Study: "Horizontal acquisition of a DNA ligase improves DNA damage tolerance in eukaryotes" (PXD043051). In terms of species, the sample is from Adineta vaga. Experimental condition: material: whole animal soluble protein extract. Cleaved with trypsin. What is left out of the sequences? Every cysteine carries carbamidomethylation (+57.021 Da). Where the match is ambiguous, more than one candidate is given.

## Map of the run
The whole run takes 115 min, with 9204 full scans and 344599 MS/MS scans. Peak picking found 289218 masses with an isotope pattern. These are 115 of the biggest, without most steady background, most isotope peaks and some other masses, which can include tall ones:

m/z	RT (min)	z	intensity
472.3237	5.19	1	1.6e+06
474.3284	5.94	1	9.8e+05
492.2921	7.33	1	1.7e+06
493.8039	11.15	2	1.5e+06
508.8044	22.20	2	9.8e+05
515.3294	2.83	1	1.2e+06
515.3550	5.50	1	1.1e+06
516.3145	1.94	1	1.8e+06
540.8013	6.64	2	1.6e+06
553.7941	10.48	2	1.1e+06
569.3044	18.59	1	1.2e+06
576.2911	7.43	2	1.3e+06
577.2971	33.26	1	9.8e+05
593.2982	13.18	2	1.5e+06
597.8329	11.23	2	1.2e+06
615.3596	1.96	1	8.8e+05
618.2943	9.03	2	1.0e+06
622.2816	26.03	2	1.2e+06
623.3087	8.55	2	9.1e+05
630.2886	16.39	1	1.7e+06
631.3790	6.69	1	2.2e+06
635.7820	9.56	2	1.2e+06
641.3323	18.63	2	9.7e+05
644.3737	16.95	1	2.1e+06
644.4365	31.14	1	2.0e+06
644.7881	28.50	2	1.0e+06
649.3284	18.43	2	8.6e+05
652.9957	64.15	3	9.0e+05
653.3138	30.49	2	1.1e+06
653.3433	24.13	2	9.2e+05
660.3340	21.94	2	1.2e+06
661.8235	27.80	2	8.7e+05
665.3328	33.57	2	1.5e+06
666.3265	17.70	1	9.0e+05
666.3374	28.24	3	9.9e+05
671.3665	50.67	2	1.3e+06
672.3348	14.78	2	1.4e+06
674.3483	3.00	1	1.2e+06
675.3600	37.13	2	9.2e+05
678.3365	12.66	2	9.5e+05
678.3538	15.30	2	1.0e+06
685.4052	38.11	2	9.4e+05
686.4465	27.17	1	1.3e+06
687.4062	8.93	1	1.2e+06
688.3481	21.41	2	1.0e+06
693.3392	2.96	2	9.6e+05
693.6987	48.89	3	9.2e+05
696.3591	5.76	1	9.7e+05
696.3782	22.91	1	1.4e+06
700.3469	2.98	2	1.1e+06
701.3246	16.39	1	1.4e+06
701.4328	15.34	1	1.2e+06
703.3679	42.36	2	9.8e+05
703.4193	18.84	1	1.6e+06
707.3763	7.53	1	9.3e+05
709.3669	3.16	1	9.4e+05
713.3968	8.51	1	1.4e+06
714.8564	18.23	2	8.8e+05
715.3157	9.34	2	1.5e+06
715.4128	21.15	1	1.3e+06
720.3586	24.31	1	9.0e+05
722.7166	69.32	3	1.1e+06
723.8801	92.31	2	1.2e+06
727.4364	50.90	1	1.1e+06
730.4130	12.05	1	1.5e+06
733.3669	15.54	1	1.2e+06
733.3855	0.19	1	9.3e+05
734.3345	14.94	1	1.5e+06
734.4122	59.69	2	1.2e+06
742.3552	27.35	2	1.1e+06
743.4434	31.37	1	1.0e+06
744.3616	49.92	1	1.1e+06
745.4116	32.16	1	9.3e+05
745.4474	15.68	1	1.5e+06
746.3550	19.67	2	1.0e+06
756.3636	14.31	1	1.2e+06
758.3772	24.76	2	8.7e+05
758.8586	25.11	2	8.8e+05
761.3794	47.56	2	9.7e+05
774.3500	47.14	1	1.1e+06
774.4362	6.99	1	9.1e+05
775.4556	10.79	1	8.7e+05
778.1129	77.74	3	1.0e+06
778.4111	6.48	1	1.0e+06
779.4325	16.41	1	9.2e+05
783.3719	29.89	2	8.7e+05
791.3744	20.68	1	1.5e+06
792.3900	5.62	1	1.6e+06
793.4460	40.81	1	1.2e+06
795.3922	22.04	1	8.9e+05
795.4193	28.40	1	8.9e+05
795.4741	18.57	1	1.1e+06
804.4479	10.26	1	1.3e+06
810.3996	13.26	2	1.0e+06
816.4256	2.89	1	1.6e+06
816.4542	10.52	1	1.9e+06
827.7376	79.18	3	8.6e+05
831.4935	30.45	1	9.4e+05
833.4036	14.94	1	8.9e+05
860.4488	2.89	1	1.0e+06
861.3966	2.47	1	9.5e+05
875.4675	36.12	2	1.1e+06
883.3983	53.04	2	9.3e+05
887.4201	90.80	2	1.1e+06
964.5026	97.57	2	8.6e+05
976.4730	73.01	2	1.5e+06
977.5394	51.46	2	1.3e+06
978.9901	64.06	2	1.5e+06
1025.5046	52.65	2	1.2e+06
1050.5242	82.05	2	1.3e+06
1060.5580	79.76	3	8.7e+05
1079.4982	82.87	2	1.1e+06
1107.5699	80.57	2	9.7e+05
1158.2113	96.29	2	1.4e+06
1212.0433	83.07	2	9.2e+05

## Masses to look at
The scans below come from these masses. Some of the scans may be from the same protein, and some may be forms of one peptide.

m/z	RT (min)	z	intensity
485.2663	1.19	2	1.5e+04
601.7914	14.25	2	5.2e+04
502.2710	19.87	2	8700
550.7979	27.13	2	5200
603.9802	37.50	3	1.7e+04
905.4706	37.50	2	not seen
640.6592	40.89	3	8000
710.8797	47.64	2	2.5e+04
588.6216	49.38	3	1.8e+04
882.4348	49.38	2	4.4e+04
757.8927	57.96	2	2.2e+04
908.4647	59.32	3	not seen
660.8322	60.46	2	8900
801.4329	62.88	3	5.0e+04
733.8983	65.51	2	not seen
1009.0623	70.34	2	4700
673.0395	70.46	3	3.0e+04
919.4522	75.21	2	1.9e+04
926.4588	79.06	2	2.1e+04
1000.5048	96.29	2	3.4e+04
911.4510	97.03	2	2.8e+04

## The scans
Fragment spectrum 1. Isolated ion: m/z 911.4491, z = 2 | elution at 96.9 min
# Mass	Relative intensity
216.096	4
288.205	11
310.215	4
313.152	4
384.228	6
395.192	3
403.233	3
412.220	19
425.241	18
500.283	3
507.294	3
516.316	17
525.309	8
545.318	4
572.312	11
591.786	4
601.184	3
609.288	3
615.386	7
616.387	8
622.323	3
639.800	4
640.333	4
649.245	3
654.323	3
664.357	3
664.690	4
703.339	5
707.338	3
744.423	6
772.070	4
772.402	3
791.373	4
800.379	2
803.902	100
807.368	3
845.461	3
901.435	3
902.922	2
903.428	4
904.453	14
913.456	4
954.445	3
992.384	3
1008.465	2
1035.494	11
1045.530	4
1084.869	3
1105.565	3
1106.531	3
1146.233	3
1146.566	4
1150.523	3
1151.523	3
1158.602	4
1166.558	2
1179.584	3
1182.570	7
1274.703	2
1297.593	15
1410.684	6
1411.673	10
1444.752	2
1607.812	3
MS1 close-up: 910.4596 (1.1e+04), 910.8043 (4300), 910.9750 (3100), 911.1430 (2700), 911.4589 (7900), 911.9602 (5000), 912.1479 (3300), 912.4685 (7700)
Peak annotations: y2 at 288.205, y3 at 403.233, y4 at 516.316, y5 at 615.386, y6 at 744.423, y7 at 904.453, y8 at 1035.494, y9 at 1182.570, y9++ at 591.786, y10 at 1297.593, y11 at 1410.684, y13++ at 803.902, b2 at 216.096, b3 at 313.152, b4 at 412.220, b5 at 525.309, b6 at 640.333, b4-NH3 at 395.192, b5-H2O at 507.294, b6-H2O at 622.323, a4 at 384.228, parent-NH3++ at 902.922, internal-PVI at 310.215, internal-PVID at 425.241, internal-PVIDF at 572.312, parent-NH3++ isotope at 903.428
Peptide matches:
#1 SQPVIDFMCEVLDIR, 99%

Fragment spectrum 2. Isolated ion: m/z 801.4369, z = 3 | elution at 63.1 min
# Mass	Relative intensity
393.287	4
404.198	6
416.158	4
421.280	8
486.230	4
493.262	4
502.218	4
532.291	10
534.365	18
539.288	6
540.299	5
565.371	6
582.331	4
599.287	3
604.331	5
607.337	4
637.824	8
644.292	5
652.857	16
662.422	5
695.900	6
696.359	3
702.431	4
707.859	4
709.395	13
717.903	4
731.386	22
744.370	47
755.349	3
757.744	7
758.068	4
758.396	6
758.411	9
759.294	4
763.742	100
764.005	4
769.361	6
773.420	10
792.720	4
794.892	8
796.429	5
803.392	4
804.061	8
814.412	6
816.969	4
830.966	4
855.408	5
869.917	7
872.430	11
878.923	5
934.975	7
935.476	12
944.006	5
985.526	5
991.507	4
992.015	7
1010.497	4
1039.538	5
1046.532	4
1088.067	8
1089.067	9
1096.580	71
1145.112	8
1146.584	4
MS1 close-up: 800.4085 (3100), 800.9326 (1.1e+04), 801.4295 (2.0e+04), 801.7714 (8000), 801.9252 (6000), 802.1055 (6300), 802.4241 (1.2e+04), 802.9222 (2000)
Peak annotations: y3 at 404.198, y4 at 532.291, y6 at 744.370, y7 at 872.430, y8 at 985.526, y8++ at 493.262, y15++ at 934.975, y16++ at 991.507, y18++ at 1096.580, y18+++ at 731.386, y19++ at 1145.112, y19+++ at 763.742, b4 at 421.280, b5 at 534.365, b12++ at 709.395, y7-NH3 at 855.408, y14-NH3++ at 869.917, y17-NH3++ at 1039.538, y18-NH3++ at 1088.067, a4 at 393.287, internal-HYD at 416.158, internal-PILIQ at 565.371, internal-PPILIQ at 662.422, internal-PILIQH at 702.431, y15++ isotope at 935.476, y16++ isotope at 992.015
Peptide matches:
#1 IPPILIQHYDLNIQPDKCPK, 98%

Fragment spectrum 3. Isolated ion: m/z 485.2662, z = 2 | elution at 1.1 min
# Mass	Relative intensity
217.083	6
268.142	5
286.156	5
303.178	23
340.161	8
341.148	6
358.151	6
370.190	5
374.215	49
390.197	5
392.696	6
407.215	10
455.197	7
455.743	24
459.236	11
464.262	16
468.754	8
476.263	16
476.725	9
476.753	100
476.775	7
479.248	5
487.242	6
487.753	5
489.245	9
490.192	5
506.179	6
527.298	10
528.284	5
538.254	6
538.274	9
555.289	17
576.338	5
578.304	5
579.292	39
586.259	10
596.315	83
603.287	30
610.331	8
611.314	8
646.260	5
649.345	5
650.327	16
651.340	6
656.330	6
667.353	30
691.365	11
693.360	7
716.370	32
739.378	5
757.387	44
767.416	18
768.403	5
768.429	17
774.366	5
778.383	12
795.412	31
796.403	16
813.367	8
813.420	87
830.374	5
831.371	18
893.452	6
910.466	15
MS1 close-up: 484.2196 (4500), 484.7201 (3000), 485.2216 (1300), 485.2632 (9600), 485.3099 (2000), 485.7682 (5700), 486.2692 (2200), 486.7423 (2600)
Peak annotations: y2 at 303.178, y3 at 374.215, y4 at 489.245, y5 at 603.287, y6 at 716.370, y7 at 813.420, y7++ at 407.215, b5 at 596.315, b6 at 667.353, b7 at 795.412, y5-NH3 at 586.259, y7-NH3 at 796.403, b4-NH3 at 464.262, b5-H2O at 578.304, b5-NH3 at 579.292, b6-H2O at 649.345, b6-NH3 at 650.327, b7-NH3 at 778.383, a7 at 767.416, parent-H2O++ at 476.263, parent-NH3++ at 476.753
Peptide matches:
#1 RPLNDAQR, 99%

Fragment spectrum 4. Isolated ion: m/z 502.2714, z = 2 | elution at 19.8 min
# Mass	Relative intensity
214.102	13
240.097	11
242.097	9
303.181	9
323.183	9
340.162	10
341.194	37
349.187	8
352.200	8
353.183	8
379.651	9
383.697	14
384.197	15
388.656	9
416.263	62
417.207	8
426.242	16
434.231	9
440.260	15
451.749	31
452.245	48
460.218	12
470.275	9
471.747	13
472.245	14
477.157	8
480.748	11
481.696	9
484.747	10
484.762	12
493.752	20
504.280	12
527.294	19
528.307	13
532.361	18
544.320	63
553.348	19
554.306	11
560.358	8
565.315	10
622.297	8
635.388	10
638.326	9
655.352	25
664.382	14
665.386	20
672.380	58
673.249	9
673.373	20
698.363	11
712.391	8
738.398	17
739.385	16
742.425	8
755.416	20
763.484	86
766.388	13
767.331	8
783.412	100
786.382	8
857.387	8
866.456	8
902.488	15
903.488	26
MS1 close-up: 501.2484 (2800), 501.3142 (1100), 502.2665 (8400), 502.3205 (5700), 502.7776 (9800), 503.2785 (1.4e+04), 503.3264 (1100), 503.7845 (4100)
Peak annotations: y2 at 303.181, y3 at 416.263, y4 at 544.320, y5 at 672.380, y6 at 755.416, y7 at 902.488, y7++ at 451.749, b4 at 460.218, y4-NH3 at 527.294, y5-NH3 at 655.352, y6-NH3 at 738.398, parent-NH3++ at 493.752, internal-T(-18.01)QQ at 340.162
Peptide matches:
#1 TFT(-18.01)QQLQR, 90%

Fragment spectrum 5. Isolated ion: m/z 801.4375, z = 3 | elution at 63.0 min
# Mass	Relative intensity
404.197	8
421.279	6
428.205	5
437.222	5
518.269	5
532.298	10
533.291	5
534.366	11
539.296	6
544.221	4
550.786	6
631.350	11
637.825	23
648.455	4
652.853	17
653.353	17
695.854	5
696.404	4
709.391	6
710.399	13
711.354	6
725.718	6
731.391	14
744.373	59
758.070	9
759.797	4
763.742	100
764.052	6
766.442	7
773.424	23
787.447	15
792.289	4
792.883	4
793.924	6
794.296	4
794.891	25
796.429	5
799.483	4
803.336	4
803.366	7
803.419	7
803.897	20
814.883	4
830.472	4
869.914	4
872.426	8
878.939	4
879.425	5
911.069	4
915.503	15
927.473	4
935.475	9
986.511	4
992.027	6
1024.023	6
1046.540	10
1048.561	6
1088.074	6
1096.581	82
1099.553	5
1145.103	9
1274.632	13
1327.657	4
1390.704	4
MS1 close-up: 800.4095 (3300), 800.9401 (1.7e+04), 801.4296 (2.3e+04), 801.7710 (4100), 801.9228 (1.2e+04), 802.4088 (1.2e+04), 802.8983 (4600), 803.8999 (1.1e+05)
Same precursor as scan 2 and at about the same time. Recurring here: that scan's y3, y4, y6, y7, y18++, y18+++, y19++ and y19+++.
Peak annotations: y3 at 404.197, y4 at 532.298, y6 at 744.373, y7 at 872.426, y9 at 1099.553, y11 at 1327.657, y18++ at 1096.581, y18+++ at 731.391, y19++ at 1145.103, y19+++ at 763.742, b4 at 421.279, b5 at 534.366, b12++ at 709.391, y7-NH3++ at 428.205, y14-NH3++ at 869.914, y18-NH3++ at 1088.074
Peptide matches:
#1 IPPILIQHYDLNIQPDKCPK, 99%

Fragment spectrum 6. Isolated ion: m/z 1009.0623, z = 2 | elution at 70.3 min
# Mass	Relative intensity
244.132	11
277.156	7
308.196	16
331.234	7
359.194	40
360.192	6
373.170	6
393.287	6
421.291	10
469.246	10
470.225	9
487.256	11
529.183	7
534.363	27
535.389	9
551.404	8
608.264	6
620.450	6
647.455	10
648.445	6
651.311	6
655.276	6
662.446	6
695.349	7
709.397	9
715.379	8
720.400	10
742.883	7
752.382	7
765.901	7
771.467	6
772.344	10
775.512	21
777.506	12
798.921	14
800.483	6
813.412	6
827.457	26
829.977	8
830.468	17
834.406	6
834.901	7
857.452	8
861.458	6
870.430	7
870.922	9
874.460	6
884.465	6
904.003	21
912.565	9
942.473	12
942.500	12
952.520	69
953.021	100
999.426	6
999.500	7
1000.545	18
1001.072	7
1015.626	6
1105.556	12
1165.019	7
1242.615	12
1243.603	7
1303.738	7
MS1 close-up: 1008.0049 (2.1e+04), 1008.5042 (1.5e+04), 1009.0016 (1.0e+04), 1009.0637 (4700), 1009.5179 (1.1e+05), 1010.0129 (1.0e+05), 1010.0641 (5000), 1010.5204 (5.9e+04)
Compared with scan 2, this peptide measures about 385.18 Da lighter. The peaks in common include that scan's b5 and b12++. Moved by the same mass, divided by the ion's charge: that scan's y6 to 359.194 (y3 here), y7 to 487.256 (y4 here), y16++ to 798.921 (y13++ here), y18++ to 904.003 (y15++ here), y19++ to 952.520 (y16++ here).
Peak annotations: y3 at 359.194, y4 at 487.256, y7 at 827.457, y8 at 942.500, y9 at 1105.556, y10 at 1242.615, y13++ at 798.921, y15++ at 904.003, y16++ at 952.520, b3 at 308.196, b5 at 534.363, b6 at 647.455, b7 at 775.512, b8 at 912.565, b11 at 1303.738, b12++ at 709.397, b14++ at 829.977, y2-H2O at 244.132, y4-H2O at 469.246, y4-NH3 at 470.225, parent-NH3++ at 1000.545, y16++ isotope at 953.021
Peptide matches:
#1 IPPILIQHYDLNIQPDK, 99%

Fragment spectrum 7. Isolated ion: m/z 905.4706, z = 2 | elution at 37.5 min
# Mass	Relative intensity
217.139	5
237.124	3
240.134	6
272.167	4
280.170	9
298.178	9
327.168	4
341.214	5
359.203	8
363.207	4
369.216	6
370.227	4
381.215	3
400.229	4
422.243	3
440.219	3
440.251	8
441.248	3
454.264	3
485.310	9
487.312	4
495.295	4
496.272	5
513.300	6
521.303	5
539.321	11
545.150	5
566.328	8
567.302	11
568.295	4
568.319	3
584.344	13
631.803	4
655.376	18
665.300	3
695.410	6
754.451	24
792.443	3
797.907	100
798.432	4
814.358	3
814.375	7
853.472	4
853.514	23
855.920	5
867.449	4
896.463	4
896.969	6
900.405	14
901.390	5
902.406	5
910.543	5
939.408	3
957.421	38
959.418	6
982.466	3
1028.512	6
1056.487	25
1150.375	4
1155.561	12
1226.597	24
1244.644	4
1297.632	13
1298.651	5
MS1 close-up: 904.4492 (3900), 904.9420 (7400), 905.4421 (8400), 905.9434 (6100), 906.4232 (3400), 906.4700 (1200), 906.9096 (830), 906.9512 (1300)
Peak annotations: y3 at 359.203, y4 at 496.272, y5 at 567.302, y8 at 900.405, y9 at 957.421, y10 at 1056.487, y11 at 1155.561, y12 at 1226.597, y13 at 1297.632, y16++ at 797.907, b5 at 513.300, b6 at 584.344, b7 at 655.376, b8 at 754.451, b9 at 853.514, b10 at 910.543, y6-NH3 at 665.300, y9-H2O at 939.408, b5-H2O at 495.295, b6-H2O at 566.328, a5 at 485.310, parent-H2O++ at 896.463, parent-NH3++ at 896.969, internal-PSI at 298.178, internal-PSIA at 369.216, internal-PSIAA at 440.251, internal-PSIAAV at 539.321
Peptide matches:
#1 SKPSIAAVVGSMDAHPSR, 99%

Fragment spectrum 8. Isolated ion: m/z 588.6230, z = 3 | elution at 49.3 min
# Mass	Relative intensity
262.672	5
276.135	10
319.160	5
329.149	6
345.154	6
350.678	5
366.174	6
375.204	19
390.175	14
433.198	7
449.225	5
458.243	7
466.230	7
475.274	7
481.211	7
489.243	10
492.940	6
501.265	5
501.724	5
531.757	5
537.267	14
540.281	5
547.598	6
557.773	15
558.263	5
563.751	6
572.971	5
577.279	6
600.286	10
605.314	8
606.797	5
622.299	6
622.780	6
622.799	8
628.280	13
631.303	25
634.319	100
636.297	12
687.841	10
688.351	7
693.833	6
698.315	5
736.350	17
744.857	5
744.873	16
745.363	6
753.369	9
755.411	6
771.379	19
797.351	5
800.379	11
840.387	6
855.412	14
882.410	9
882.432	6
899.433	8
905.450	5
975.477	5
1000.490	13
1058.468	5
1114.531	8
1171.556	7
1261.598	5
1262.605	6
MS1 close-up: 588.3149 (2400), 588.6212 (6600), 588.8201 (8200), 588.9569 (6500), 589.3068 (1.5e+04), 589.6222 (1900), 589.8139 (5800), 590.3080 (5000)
Peak annotations: y3 at 319.160, y4 at 466.230, y5 at 537.267, y6 at 634.319, y7 at 771.379, y8 at 899.433, y9 at 1000.490, y10 at 1114.531, y10++ at 557.773, y11 at 1261.598, y11++ at 631.303, y12++ at 687.841, y13++ at 744.873, b2 at 276.135, b3 at 390.175, y7-H2O at 753.369, y8-NH3 at 882.410, y11-H2O++ at 622.299, y11-NH3++ at 622.780, y13-NH3++ at 736.350, b8-H2O at 975.477, b14-H2O++ at 800.379, parent++ at 882.432, internal-NIF at 375.204, internal-NIFN at 489.243, y11-H2O++ isotope at 622.799, y11 isotope at 1262.605
Peptide matches:
#1 FQNIFNTQHPAFDGK, 99%

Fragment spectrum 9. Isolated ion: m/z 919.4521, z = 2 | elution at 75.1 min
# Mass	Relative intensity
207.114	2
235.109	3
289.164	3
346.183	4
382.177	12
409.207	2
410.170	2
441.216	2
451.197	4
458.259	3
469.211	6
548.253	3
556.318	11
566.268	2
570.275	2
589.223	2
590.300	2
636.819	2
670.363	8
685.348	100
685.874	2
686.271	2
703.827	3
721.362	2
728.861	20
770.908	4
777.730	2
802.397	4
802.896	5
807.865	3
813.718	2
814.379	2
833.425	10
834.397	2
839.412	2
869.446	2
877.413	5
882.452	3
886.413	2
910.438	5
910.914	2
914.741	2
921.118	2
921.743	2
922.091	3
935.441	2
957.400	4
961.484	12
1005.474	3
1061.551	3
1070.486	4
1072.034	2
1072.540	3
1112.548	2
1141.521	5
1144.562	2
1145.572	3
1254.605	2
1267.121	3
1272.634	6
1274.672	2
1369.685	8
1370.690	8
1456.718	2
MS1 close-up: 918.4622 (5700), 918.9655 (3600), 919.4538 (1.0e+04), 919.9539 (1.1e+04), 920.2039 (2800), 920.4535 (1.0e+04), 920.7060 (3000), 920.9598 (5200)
Peak annotations: y3 at 289.164, y4 at 346.183, y6 at 556.318, y7 at 670.363, y8 at 833.425, y9 at 961.484, y12 at 1272.634, y12++ at 636.819, y13 at 1369.685, y13++ at 685.348, y14 at 1456.718, y14++ at 728.861, y15++ at 802.397, b2 at 235.109, b3 at 382.177, b4 at 469.211, b5 at 566.268, b8 at 877.413, b9 at 1005.474, b4-H2O at 451.197, b5-H2O at 548.253, a2 at 207.114, a4 at 441.216, parent-H2O++ at 910.438, internal-PPDV at 409.207, y15++ isotope at 802.896, y13 isotope at 1370.690
Peptide matches:
#1 SFFSPPDVQYNPLGGGR, 99%

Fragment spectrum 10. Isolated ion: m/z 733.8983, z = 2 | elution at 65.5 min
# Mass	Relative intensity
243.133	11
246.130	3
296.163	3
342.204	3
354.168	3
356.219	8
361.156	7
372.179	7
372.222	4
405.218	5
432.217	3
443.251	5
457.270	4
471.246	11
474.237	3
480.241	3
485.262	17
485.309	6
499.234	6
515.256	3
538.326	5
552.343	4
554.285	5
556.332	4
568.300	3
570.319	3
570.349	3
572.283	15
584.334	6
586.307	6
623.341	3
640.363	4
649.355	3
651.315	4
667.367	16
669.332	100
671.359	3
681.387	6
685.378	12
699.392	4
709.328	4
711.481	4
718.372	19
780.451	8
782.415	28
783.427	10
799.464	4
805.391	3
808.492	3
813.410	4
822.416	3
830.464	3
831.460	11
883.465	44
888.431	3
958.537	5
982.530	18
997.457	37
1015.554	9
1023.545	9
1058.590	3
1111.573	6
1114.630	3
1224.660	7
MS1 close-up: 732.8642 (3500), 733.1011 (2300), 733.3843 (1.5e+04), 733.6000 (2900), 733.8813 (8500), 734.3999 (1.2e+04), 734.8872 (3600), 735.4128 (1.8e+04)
Peak annotations: y5 at 515.256, y6 at 572.283, y7 at 669.332, y8 at 782.415, y9 at 883.465, y10 at 982.530, y11 at 1111.573, y12 at 1224.660, b2 at 243.133, b3 at 356.219, b4 at 485.262, b5 at 584.334, b6 at 685.378, y7-H2O at 651.315, b6-H2O at 667.367, b7-H2O at 780.451, a5 at 556.332, internal-LEV at 342.204, internal-ELE-H2O at 354.168, internal-ELE at 372.179, internal-LEVT at 443.251, internal-ELEV at 471.246
Peptide matches:
#1 IELEVTLPGPGEGR, 99%

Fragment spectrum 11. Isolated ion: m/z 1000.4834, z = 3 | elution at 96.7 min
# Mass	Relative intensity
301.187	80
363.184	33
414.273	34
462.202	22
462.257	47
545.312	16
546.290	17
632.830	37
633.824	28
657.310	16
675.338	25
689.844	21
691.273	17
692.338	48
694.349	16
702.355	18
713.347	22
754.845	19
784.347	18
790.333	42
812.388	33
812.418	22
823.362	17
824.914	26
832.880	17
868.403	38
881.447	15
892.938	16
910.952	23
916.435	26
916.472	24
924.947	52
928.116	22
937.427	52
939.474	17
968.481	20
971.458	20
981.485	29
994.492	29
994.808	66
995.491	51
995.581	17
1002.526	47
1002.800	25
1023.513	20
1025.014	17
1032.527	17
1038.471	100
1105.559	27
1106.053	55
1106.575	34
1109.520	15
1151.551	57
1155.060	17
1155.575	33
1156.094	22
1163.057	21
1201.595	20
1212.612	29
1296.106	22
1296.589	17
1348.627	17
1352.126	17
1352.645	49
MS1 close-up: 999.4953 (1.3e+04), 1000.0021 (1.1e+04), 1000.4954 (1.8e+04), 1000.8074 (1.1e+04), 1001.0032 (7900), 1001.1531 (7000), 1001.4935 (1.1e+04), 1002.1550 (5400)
Peak annotations: no assignments
Peptide matches: unassigned

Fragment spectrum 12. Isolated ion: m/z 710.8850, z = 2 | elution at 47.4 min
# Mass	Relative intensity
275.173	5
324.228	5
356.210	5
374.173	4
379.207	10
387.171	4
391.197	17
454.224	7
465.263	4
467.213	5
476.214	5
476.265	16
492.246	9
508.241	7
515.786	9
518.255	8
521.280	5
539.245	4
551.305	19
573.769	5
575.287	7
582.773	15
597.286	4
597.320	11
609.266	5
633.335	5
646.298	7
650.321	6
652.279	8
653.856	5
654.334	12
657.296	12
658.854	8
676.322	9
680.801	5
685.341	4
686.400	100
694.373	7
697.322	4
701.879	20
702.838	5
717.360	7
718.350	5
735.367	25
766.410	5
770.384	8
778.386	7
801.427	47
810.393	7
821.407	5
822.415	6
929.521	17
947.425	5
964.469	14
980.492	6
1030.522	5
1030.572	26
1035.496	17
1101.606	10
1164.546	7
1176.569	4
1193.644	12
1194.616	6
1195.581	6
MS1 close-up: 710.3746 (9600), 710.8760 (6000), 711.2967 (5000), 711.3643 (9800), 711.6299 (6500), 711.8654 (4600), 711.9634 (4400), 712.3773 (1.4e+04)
Peak annotations: y3 at 379.207, y4 at 476.265, y6 at 686.400, y7 at 801.427, y8 at 929.521, y8++ at 465.263, y9 at 1030.572, y9++ at 515.786, y10 at 1193.644, y10++ at 597.320, y11++ at 653.856, b3 at 391.197, b4 at 492.246, b6 at 735.367, b3-NH3 at 374.173, b6-H2O at 717.360, b6-NH3 at 718.350, parent-H2O++ at 701.879, internal-YTKD at 508.241
Peptide matches:
#1 NLYTKDPLPFGR, 99%

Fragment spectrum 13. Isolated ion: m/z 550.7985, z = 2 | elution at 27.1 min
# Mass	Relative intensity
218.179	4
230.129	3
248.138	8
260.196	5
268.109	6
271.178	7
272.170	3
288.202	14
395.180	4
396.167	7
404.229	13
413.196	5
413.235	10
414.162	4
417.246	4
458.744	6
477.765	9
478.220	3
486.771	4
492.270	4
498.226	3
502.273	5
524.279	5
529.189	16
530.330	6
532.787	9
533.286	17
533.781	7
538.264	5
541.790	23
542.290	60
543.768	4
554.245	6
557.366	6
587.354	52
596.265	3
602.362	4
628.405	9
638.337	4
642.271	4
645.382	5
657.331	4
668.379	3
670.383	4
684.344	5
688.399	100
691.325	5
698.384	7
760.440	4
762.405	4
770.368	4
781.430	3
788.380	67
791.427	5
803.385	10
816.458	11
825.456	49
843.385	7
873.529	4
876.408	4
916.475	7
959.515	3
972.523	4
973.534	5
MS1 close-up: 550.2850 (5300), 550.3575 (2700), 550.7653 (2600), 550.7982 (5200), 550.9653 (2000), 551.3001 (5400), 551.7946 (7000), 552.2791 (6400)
Peak annotations: y2 at 288.202, y3 at 417.246, y4 at 530.330, y5 at 587.354, y6 at 688.399, y7 at 825.456, y7++ at 413.235, y8 at 972.523, y8++ at 486.771, b3 at 413.196, b6 at 684.344, y2-NH3 at 271.178, y6-H2O at 670.383, y7-H2O++ at 404.229, y8-H2O++ at 477.765, b3-H2O at 395.180, b3-NH3 at 396.167, b5-NH3 at 554.245, a2 at 248.138, parent-H2O++ at 541.790, parent-NH3++ at 542.290, y8 isotope at 973.534
Peptide matches:
#1 QFHTGIEIR, 99%

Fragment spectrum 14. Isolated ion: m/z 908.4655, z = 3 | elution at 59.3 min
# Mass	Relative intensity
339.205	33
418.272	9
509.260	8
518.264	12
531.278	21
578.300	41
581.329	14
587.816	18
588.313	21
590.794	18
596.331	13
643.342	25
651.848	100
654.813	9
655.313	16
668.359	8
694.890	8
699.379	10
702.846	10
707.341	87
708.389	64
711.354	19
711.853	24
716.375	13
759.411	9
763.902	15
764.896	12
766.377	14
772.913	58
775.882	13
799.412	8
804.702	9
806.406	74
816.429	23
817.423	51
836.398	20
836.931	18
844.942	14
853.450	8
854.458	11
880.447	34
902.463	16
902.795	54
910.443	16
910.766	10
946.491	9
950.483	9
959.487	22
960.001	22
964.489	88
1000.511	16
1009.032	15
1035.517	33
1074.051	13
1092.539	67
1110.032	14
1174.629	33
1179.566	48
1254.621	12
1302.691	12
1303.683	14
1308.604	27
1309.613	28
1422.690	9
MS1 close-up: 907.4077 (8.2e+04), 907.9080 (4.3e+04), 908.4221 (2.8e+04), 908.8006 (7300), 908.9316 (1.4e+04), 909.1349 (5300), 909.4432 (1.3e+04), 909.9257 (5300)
Peak annotations: y4 at 418.272, y5 at 578.300, y6 at 707.341, y7 at 806.406, y9 at 1035.517, y9++ at 518.264, y10 at 1092.539, y11 at 1179.566, y12 at 1308.604, y12++ at 654.813, y13++ at 711.354, y16++ at 880.447, b5 at 588.313, b6 at 716.375, b7 at 817.423, b8 at 964.489, b9++ at 531.278, b10 at 1174.629, b10++ at 587.816, b11 at 1302.691, b11++ at 651.848, b12++ at 708.389, b13++ at 772.913, b14++ at 816.429, b15++ at 844.942, b17++ at 959.487, b18++ at 1009.032, y9-H2O++ at 509.260, y13-NH3++ at 702.846, y14-H2O++ at 766.377, b7-H2O at 799.412, b8-H2O at 946.491, b11-NH3++ at 643.342, b12-H2O++ at 699.379, b13-H2O++ at 763.902, b17-H2O++ at 950.483, b18-NH3++ at 1000.511, parent-H2O+++ at 902.463, parent-NH3+++ at 902.795, internal-PLQ at 339.205, internal-PLQLE at 581.329, internal-PLQLES at 668.359, y13++ isotope at 711.853, b11 isotope at 1303.683, y12 isotope at 1309.613
Peptide matches:
#1 KPAQYQTFPLQLESGQTVECTVAK, 99%

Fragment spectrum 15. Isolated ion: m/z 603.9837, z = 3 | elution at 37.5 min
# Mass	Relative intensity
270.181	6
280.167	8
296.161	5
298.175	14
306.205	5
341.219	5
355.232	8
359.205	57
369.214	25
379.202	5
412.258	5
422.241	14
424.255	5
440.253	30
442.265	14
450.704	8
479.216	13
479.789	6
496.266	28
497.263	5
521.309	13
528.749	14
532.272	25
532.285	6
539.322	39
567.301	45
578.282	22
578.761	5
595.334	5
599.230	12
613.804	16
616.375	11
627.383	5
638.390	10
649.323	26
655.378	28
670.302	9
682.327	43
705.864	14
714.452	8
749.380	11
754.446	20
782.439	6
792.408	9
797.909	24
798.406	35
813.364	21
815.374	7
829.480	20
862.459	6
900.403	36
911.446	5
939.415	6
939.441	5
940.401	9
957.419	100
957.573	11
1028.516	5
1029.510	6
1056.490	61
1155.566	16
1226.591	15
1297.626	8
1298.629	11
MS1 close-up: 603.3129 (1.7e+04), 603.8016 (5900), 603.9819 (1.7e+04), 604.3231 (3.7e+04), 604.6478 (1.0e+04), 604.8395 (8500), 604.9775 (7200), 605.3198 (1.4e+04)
The same neutral mass as scan 7, at another charge and at about the same time. Shared peaks include scan 7's y5, y8, y9, y10, y11, y12, y13 and y16++.
Peak annotations: y3 at 359.205, y4 at 496.266, y5 at 567.301, y6 at 682.327, y7 at 813.364, y8 at 900.403, y8++ at 450.704, y9 at 957.419, y9++ at 479.216, y10 at 1056.490, y10++ at 528.749, y11 at 1155.566, y11++ at 578.282, y12 at 1226.591, y12++ at 613.804, y13 at 1297.626, y13++ at 649.323, y14++ at 705.864, y15++ at 749.380, y16++ at 797.909, y16+++ at 532.272, b7 at 655.378, b8 at 754.446, y9-H2O at 939.415, y9-NH3 at 940.401, b3-NH3 at 296.161, b8-NH3++ at 369.214, a7 at 627.383, internal-AVV at 270.181, internal-PSI-H2O at 280.167, internal-PSI at 298.175, internal-AAVV at 341.219, internal-IAAV at 355.232, internal-PSIAA at 440.253, internal-PSIAAV at 539.322, y16++ isotope at 798.406, y13 isotope at 1298.629
Peptide matches:
#1 SKPSIAAVVGSMDAHPSR, 99%

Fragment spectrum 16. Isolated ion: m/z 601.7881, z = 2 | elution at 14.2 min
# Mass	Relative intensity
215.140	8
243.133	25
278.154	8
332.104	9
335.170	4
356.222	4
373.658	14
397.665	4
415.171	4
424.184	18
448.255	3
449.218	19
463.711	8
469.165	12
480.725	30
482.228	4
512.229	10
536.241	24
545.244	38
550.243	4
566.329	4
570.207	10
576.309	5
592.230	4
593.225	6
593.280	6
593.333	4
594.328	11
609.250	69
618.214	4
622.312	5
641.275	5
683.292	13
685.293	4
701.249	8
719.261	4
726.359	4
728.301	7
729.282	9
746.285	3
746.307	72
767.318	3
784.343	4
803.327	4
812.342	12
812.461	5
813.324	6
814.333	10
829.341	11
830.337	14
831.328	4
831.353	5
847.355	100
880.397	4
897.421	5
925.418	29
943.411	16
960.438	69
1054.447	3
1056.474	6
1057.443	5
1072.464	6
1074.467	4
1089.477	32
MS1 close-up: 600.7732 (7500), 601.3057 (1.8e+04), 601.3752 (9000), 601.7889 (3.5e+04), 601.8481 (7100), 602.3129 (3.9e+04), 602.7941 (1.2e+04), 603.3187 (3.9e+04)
Peak annotations: y2 at 278.154, y4 at 449.218, y5 at 609.250, y6 at 746.307, y6++ at 373.658, y7 at 847.355, y7++ at 424.184, y8 at 960.438, y8++ at 480.725, y9 at 1089.477, y9++ at 545.244, b2 at 243.133, b3 at 356.222, b5 at 594.328, b8 at 925.418, b9 at 1056.474, y5-NH3 at 592.230, y6-NH3 at 729.282, y7-H2O at 829.341, y7-NH3 at 830.337, y7-H2O++ at 415.171, y8-NH3 at 943.411, y9-NH3 at 1072.464, y9-H2O++ at 536.241, b5-H2O at 576.309, a2 at 215.140, a5 at 566.329, a8 at 897.421, parent-NH3++ at 593.280, internal-CGN at 332.104, internal-HCGN at 469.165, internal-ITHC at 512.229
Peptide matches:
#1 IEITHCGNMK, 99%

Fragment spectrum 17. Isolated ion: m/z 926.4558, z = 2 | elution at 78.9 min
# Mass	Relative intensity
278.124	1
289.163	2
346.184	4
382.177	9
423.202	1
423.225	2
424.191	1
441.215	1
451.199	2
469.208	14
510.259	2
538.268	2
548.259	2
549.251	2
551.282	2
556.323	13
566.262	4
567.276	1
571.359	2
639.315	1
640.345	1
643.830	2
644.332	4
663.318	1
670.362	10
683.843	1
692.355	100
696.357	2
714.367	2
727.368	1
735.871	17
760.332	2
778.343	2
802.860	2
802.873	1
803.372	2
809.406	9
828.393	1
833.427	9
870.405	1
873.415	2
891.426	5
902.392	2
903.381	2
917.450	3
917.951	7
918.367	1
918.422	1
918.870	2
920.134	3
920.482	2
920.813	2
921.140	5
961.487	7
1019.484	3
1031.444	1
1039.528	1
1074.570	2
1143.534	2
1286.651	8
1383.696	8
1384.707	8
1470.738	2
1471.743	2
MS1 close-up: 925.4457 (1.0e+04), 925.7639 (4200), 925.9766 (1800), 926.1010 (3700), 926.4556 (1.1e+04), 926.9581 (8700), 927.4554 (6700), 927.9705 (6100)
Peak annotations: y3 at 289.163, y4 at 346.184, y6 at 556.323, y7 at 670.362, y8 at 833.427, y9 at 961.487, y10 at 1074.570, y12 at 1286.651, y12++ at 643.830, y13 at 1383.696, y13++ at 692.355, y14 at 1470.738, y14++ at 735.871, y15++ at 809.406, b3 at 382.177, b4 at 469.208, b5 at 566.262, b6 at 663.318, b7 at 778.343, b8 at 891.426, b9 at 1019.484, y13-NH3++ at 683.843, b4-H2O at 451.199, b7-H2O at 760.332, b8-H2O at 873.415, a4 at 441.215, a5 at 538.268, parent-H2O++ at 917.450, parent-NH3++ at 917.951, internal-PPDI at 423.225, internal-PPDIQ at 551.282, y13 isotope at 1384.707, y14 isotope at 1471.743
Peptide matches:
#1 SFFSPPDIQYNPLGGGR, 99%

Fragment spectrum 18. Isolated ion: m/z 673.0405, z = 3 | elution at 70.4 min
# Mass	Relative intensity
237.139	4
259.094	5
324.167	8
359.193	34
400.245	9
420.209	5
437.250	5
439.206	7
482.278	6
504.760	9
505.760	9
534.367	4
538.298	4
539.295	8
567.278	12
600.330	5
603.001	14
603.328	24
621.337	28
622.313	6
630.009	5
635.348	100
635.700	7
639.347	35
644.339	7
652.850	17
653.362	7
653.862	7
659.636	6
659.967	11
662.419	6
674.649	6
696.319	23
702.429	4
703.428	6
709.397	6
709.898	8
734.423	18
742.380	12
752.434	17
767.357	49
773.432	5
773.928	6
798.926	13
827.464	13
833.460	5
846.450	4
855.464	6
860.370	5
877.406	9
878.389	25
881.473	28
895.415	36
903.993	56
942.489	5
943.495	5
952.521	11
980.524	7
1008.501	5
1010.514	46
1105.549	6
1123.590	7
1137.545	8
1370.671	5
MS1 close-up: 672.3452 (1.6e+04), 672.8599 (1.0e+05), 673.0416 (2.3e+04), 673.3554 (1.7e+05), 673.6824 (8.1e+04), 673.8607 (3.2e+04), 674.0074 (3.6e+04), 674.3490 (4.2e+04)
The same neutral mass as scan 6, in a different charge state and at about the same time. Shared peaks include scan 6's b12++, y3, y7, y8, y9, y13++, y15++ and y16++.
Peak annotations: y3 at 359.193, y5 at 600.330, y7 at 827.464, y8 at 942.489, y9 at 1105.549, y11 at 1370.671, y12++ at 742.380, y13++ at 798.926, y14++ at 855.464, y15++ at 903.993, y15+++ at 603.001, y16++ at 952.521, y16+++ at 635.348, b5 at 534.367, b12++ at 709.397, internal-PILIQH at 702.429, b12++ isotope at 709.898, y8 isotope at 943.495
Peptide matches:
#1 IPPILIQHYDLNIQPDK, 99%

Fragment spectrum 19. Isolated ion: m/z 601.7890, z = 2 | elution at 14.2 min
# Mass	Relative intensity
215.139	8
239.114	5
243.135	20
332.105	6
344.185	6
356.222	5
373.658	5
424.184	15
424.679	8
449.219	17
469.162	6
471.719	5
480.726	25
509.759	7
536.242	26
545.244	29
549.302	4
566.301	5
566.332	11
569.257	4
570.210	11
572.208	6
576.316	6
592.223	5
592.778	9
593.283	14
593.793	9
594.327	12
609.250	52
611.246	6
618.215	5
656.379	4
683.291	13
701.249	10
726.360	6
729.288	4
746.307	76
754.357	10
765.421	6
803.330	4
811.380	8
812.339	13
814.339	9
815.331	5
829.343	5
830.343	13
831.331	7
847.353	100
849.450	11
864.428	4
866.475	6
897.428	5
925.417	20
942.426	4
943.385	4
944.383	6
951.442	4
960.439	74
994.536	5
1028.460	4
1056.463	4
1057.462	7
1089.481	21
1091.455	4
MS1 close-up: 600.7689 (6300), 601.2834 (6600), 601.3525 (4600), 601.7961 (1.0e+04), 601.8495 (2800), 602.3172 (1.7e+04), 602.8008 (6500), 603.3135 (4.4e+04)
Same precursor as scan 16 and at about the same time. Shared peaks include that scan's y6, y6++, y7, y7++, y8, y8++, y9 and y9++.
Peak annotations: y4 at 449.219, y5 at 609.250, y6 at 746.307, y6++ at 373.658, y7 at 847.353, y7++ at 424.184, y8 at 960.439, y8++ at 480.726, y9 at 1089.481, y9++ at 545.244, b2 at 243.135, b3 at 356.222, b5 at 594.327, b6 at 754.357, b7 at 811.380, b8 at 925.417, b9 at 1056.463, y5-NH3 at 592.223, y6-NH3 at 729.288, y7-H2O at 829.343, y7-NH3 at 830.343, y8-H2O at 942.426, y8-H2O++ at 471.719, y9-H2O++ at 536.242, b5-H2O at 576.316, a2 at 215.139, a5 at 566.332, a6 at 726.360, a8 at 897.428, parent-H2O++ at 592.778, parent-NH3++ at 593.283, internal-TH at 239.114, internal-CGN at 332.105, internal-EIT at 344.185, internal-HCGN at 469.162
Peptide matches:
#1 IEITHCGNMK, 99%

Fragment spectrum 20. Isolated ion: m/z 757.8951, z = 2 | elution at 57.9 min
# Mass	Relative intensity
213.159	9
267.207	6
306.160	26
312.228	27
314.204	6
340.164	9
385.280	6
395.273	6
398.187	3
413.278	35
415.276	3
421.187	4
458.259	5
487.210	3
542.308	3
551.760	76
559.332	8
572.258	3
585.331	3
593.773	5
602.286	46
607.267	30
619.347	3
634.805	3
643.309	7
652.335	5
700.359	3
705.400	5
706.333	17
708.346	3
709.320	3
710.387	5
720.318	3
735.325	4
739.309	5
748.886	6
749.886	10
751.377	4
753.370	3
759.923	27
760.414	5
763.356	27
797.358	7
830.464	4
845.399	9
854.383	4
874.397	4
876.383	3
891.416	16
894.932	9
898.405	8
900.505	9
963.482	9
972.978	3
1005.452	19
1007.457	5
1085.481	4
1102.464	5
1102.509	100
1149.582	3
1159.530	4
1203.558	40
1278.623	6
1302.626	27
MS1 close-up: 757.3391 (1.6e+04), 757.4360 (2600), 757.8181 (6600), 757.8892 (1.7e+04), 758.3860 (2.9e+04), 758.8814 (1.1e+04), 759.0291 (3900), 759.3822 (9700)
Peak annotations: y2 at 306.160, y3 at 421.187, y4 at 607.267, y5 at 706.333, y6 at 763.356, y7 at 891.416, y8 at 1005.452, y9 at 1102.509, y9++ at 551.760, y10 at 1203.558, y10++ at 602.286, y11 at 1302.626, b2 at 213.159, b3 at 312.228, b4 at 413.278, y7-NH3 at 874.397, y9-NH3 at 1085.481, y10-NH3++ at 593.773, y11-NH3++ at 643.309, a4 at 385.280, parent-H2O++ at 748.886, internal-PNQ at 340.164
Peptide matches:
#1 VIVTPNQGVWDMR, 99%

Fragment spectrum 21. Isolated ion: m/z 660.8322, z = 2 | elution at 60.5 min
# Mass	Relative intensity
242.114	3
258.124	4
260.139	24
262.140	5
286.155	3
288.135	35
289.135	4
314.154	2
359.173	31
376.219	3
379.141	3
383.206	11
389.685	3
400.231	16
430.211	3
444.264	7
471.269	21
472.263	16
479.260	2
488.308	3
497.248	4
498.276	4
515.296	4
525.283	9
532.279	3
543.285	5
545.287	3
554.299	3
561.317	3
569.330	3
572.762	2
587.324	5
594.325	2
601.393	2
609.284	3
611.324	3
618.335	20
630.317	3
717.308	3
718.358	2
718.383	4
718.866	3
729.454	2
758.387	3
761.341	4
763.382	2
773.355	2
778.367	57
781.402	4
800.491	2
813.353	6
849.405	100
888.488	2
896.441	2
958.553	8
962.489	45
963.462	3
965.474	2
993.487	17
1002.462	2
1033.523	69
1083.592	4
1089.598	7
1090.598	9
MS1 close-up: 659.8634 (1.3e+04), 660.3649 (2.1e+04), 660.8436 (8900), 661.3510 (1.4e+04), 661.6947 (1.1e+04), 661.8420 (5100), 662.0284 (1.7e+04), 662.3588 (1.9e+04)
Peak annotations: y3 at 400.231, y4 at 471.269, y5 at 618.335, y6 at 778.367, y6++ at 389.685, y7 at 849.405, y8 at 962.489, y9 at 1033.523, b2 at 288.135, b3 at 359.173, b4 at 472.263, b5 at 543.285, y2-NH3 at 286.155, y3-NH3 at 383.206, y6-NH3 at 761.341, b5-H2O at 525.283, a2 at 260.139, a4 at 444.264, a5 at 515.296, internal-WA at 258.124, internal-ACF at 379.141
Peptide matches:
#1 TWAIACFAPQR, 99%

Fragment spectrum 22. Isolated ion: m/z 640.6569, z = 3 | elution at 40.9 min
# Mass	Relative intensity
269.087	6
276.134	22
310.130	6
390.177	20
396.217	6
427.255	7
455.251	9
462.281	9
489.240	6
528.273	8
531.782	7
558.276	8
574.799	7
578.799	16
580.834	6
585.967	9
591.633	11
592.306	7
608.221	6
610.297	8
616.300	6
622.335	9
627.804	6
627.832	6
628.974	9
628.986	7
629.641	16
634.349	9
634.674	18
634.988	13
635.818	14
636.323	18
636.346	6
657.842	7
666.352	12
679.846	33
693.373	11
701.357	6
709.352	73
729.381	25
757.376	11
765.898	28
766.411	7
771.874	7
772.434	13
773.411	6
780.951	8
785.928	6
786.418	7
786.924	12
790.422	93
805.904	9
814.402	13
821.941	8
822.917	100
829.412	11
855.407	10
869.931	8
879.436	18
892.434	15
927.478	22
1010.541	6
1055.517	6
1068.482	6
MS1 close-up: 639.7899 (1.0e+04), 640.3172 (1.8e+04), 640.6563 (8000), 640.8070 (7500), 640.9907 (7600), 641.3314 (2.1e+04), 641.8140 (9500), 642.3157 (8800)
Against scan 8, the neutral mass is about 156.10 Da heavier. Shared peaks include scan 8's b2 and b3. Shifted by that mass, divided by the ion's charge: that scan's y4 to 622.335 (y5 here), y5 to 693.373 (y6 here), y6 to 790.422 (y7 here), y7 to 927.478 (y8 here), y10++ to 635.818 (y11++ here).
Peak annotations: y5 at 622.335, y6 at 693.373, y7 at 790.422, y8 at 927.478, y9++ at 528.273, y10++ at 578.799, y11++ at 635.818, y12++ at 709.352, y13++ at 765.898, y14++ at 822.917, y15+++ at 591.633, b2 at 276.134, b3 at 390.177, y13-NH3++ at 757.376, y14-NH3++ at 814.402, y11++ isotope at 636.323
Peptide matches:
#1 FQNIFNTQHPAFDGKR, 99%

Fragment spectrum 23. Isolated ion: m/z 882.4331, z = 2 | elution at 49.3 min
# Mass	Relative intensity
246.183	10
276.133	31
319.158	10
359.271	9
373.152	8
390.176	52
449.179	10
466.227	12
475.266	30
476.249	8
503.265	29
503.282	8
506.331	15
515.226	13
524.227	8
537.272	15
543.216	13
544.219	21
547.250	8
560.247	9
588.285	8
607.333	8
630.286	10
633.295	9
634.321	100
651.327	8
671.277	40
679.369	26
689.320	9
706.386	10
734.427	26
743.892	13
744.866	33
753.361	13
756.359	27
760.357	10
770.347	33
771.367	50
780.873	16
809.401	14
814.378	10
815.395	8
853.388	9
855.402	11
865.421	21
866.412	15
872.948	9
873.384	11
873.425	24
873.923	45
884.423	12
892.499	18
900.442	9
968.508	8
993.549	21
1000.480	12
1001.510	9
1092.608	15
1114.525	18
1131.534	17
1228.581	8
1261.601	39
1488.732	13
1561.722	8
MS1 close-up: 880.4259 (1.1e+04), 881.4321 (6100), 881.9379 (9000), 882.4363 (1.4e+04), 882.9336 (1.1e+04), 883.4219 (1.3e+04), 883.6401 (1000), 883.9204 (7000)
The same neutral mass as scan 8, in a different charge state and at about the same time. Shared peaks include that scan's y4, y5, y6, y7, y9, y10, y11 and y13++.
Peak annotations: y3 at 319.158, y4 at 466.227, y5 at 537.272, y6 at 634.321, y7 at 771.367, y9 at 1000.480, y10 at 1114.525, y11 at 1261.601, y13 at 1488.732, y13++ at 744.866, b2 at 276.133, b3 at 390.176, b4 at 503.265, b7 at 865.421, b13++ at 780.873, y7-H2O at 753.361, b3-NH3 at 373.152, b5-NH3 at 633.295, a4 at 475.266, parent-H2O++ at 873.425, parent-NH3++ at 873.923, internal-IFNT at 476.249
Peptide matches:
#1 FQNIFNTQHPAFDGK, 99%

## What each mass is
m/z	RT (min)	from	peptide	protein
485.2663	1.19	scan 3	RPLNDAQR	Protein argonaute-1 (A0A814E410)
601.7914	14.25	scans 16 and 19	IEITHCGNMK	Protein argonaute-1 (A0A814E410)
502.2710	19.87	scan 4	TFT(-18.01)QQLQR	Protein argonaute-1 (A0A814E410)
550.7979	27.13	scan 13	QFHTGIEIR	Protein argonaute-1 (A0A814E410)
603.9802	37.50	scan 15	SKPSIAAVVGSMDAHPSR	a variant or close relative of Protein argonaute-1 (A0A814E410)
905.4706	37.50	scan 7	SKPSIAAVVGSMDAHPSR	a variant or close relative of Protein argonaute-1 (A0A814E410)
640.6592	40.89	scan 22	FQNIFNTQHPAFDGKR	Protein argonaute-1 (A0A814E410)
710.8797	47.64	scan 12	NLYTKDPLPFGR	Protein argonaute-1 (A0A814E410)
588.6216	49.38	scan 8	FQNIFNTQHPAFDGK	Protein argonaute-1 (A0A814E410)
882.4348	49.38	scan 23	FQNIFNTQHPAFDGK	Protein argonaute-1 (A0A814E410)
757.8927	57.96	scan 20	VIVTPNQGVWDMR	a variant or close relative of Protein argonaute-1 (A0A814E410)
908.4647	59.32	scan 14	KPAQYQTFPLQLESGQTVECTVAK	Protein argonaute-1 (A0A814E410)
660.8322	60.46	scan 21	TWAIACFAPQR	Protein argonaute-1 (A0A814E410)
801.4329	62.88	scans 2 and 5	IPPILIQHYDLNIQPDKCPK	Protein argonaute-1 (A0A814E410)
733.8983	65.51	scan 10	IELEVTLPGPGEGR	Protein argonaute-1 (A0A814E410)
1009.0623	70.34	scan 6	IPPILIQHYDLNIQPDK	Protein argonaute-1 (A0A814E410)
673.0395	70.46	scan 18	IPPILIQHYDLNIQPDK	Protein argonaute-1 (A0A814E410)
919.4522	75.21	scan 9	SFFSPPDVQYNPLGGGR	a variant or close relative of Protein argonaute-1 (A0A814E410)
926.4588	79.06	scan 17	SFFSPPDIQYNPLGGGR	Protein argonaute-1 (A0A814E410)
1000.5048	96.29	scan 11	unassigned	-
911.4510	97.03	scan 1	SQPVIDFMCEVLDIR	Protein argonaute-1 (A0A814E410)

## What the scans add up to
- Scans 1, 2, 3, 4, 5, 6, 7, 8, 9, 10, 12, 13, 14, 15, 16, 17, 18, 19, 20, 21, 22 and 23: 17 peptides of Protein argonaute-1 (BJG266_LOCUS9164, A0A814E410, Adineta steineri) or of its close relatives.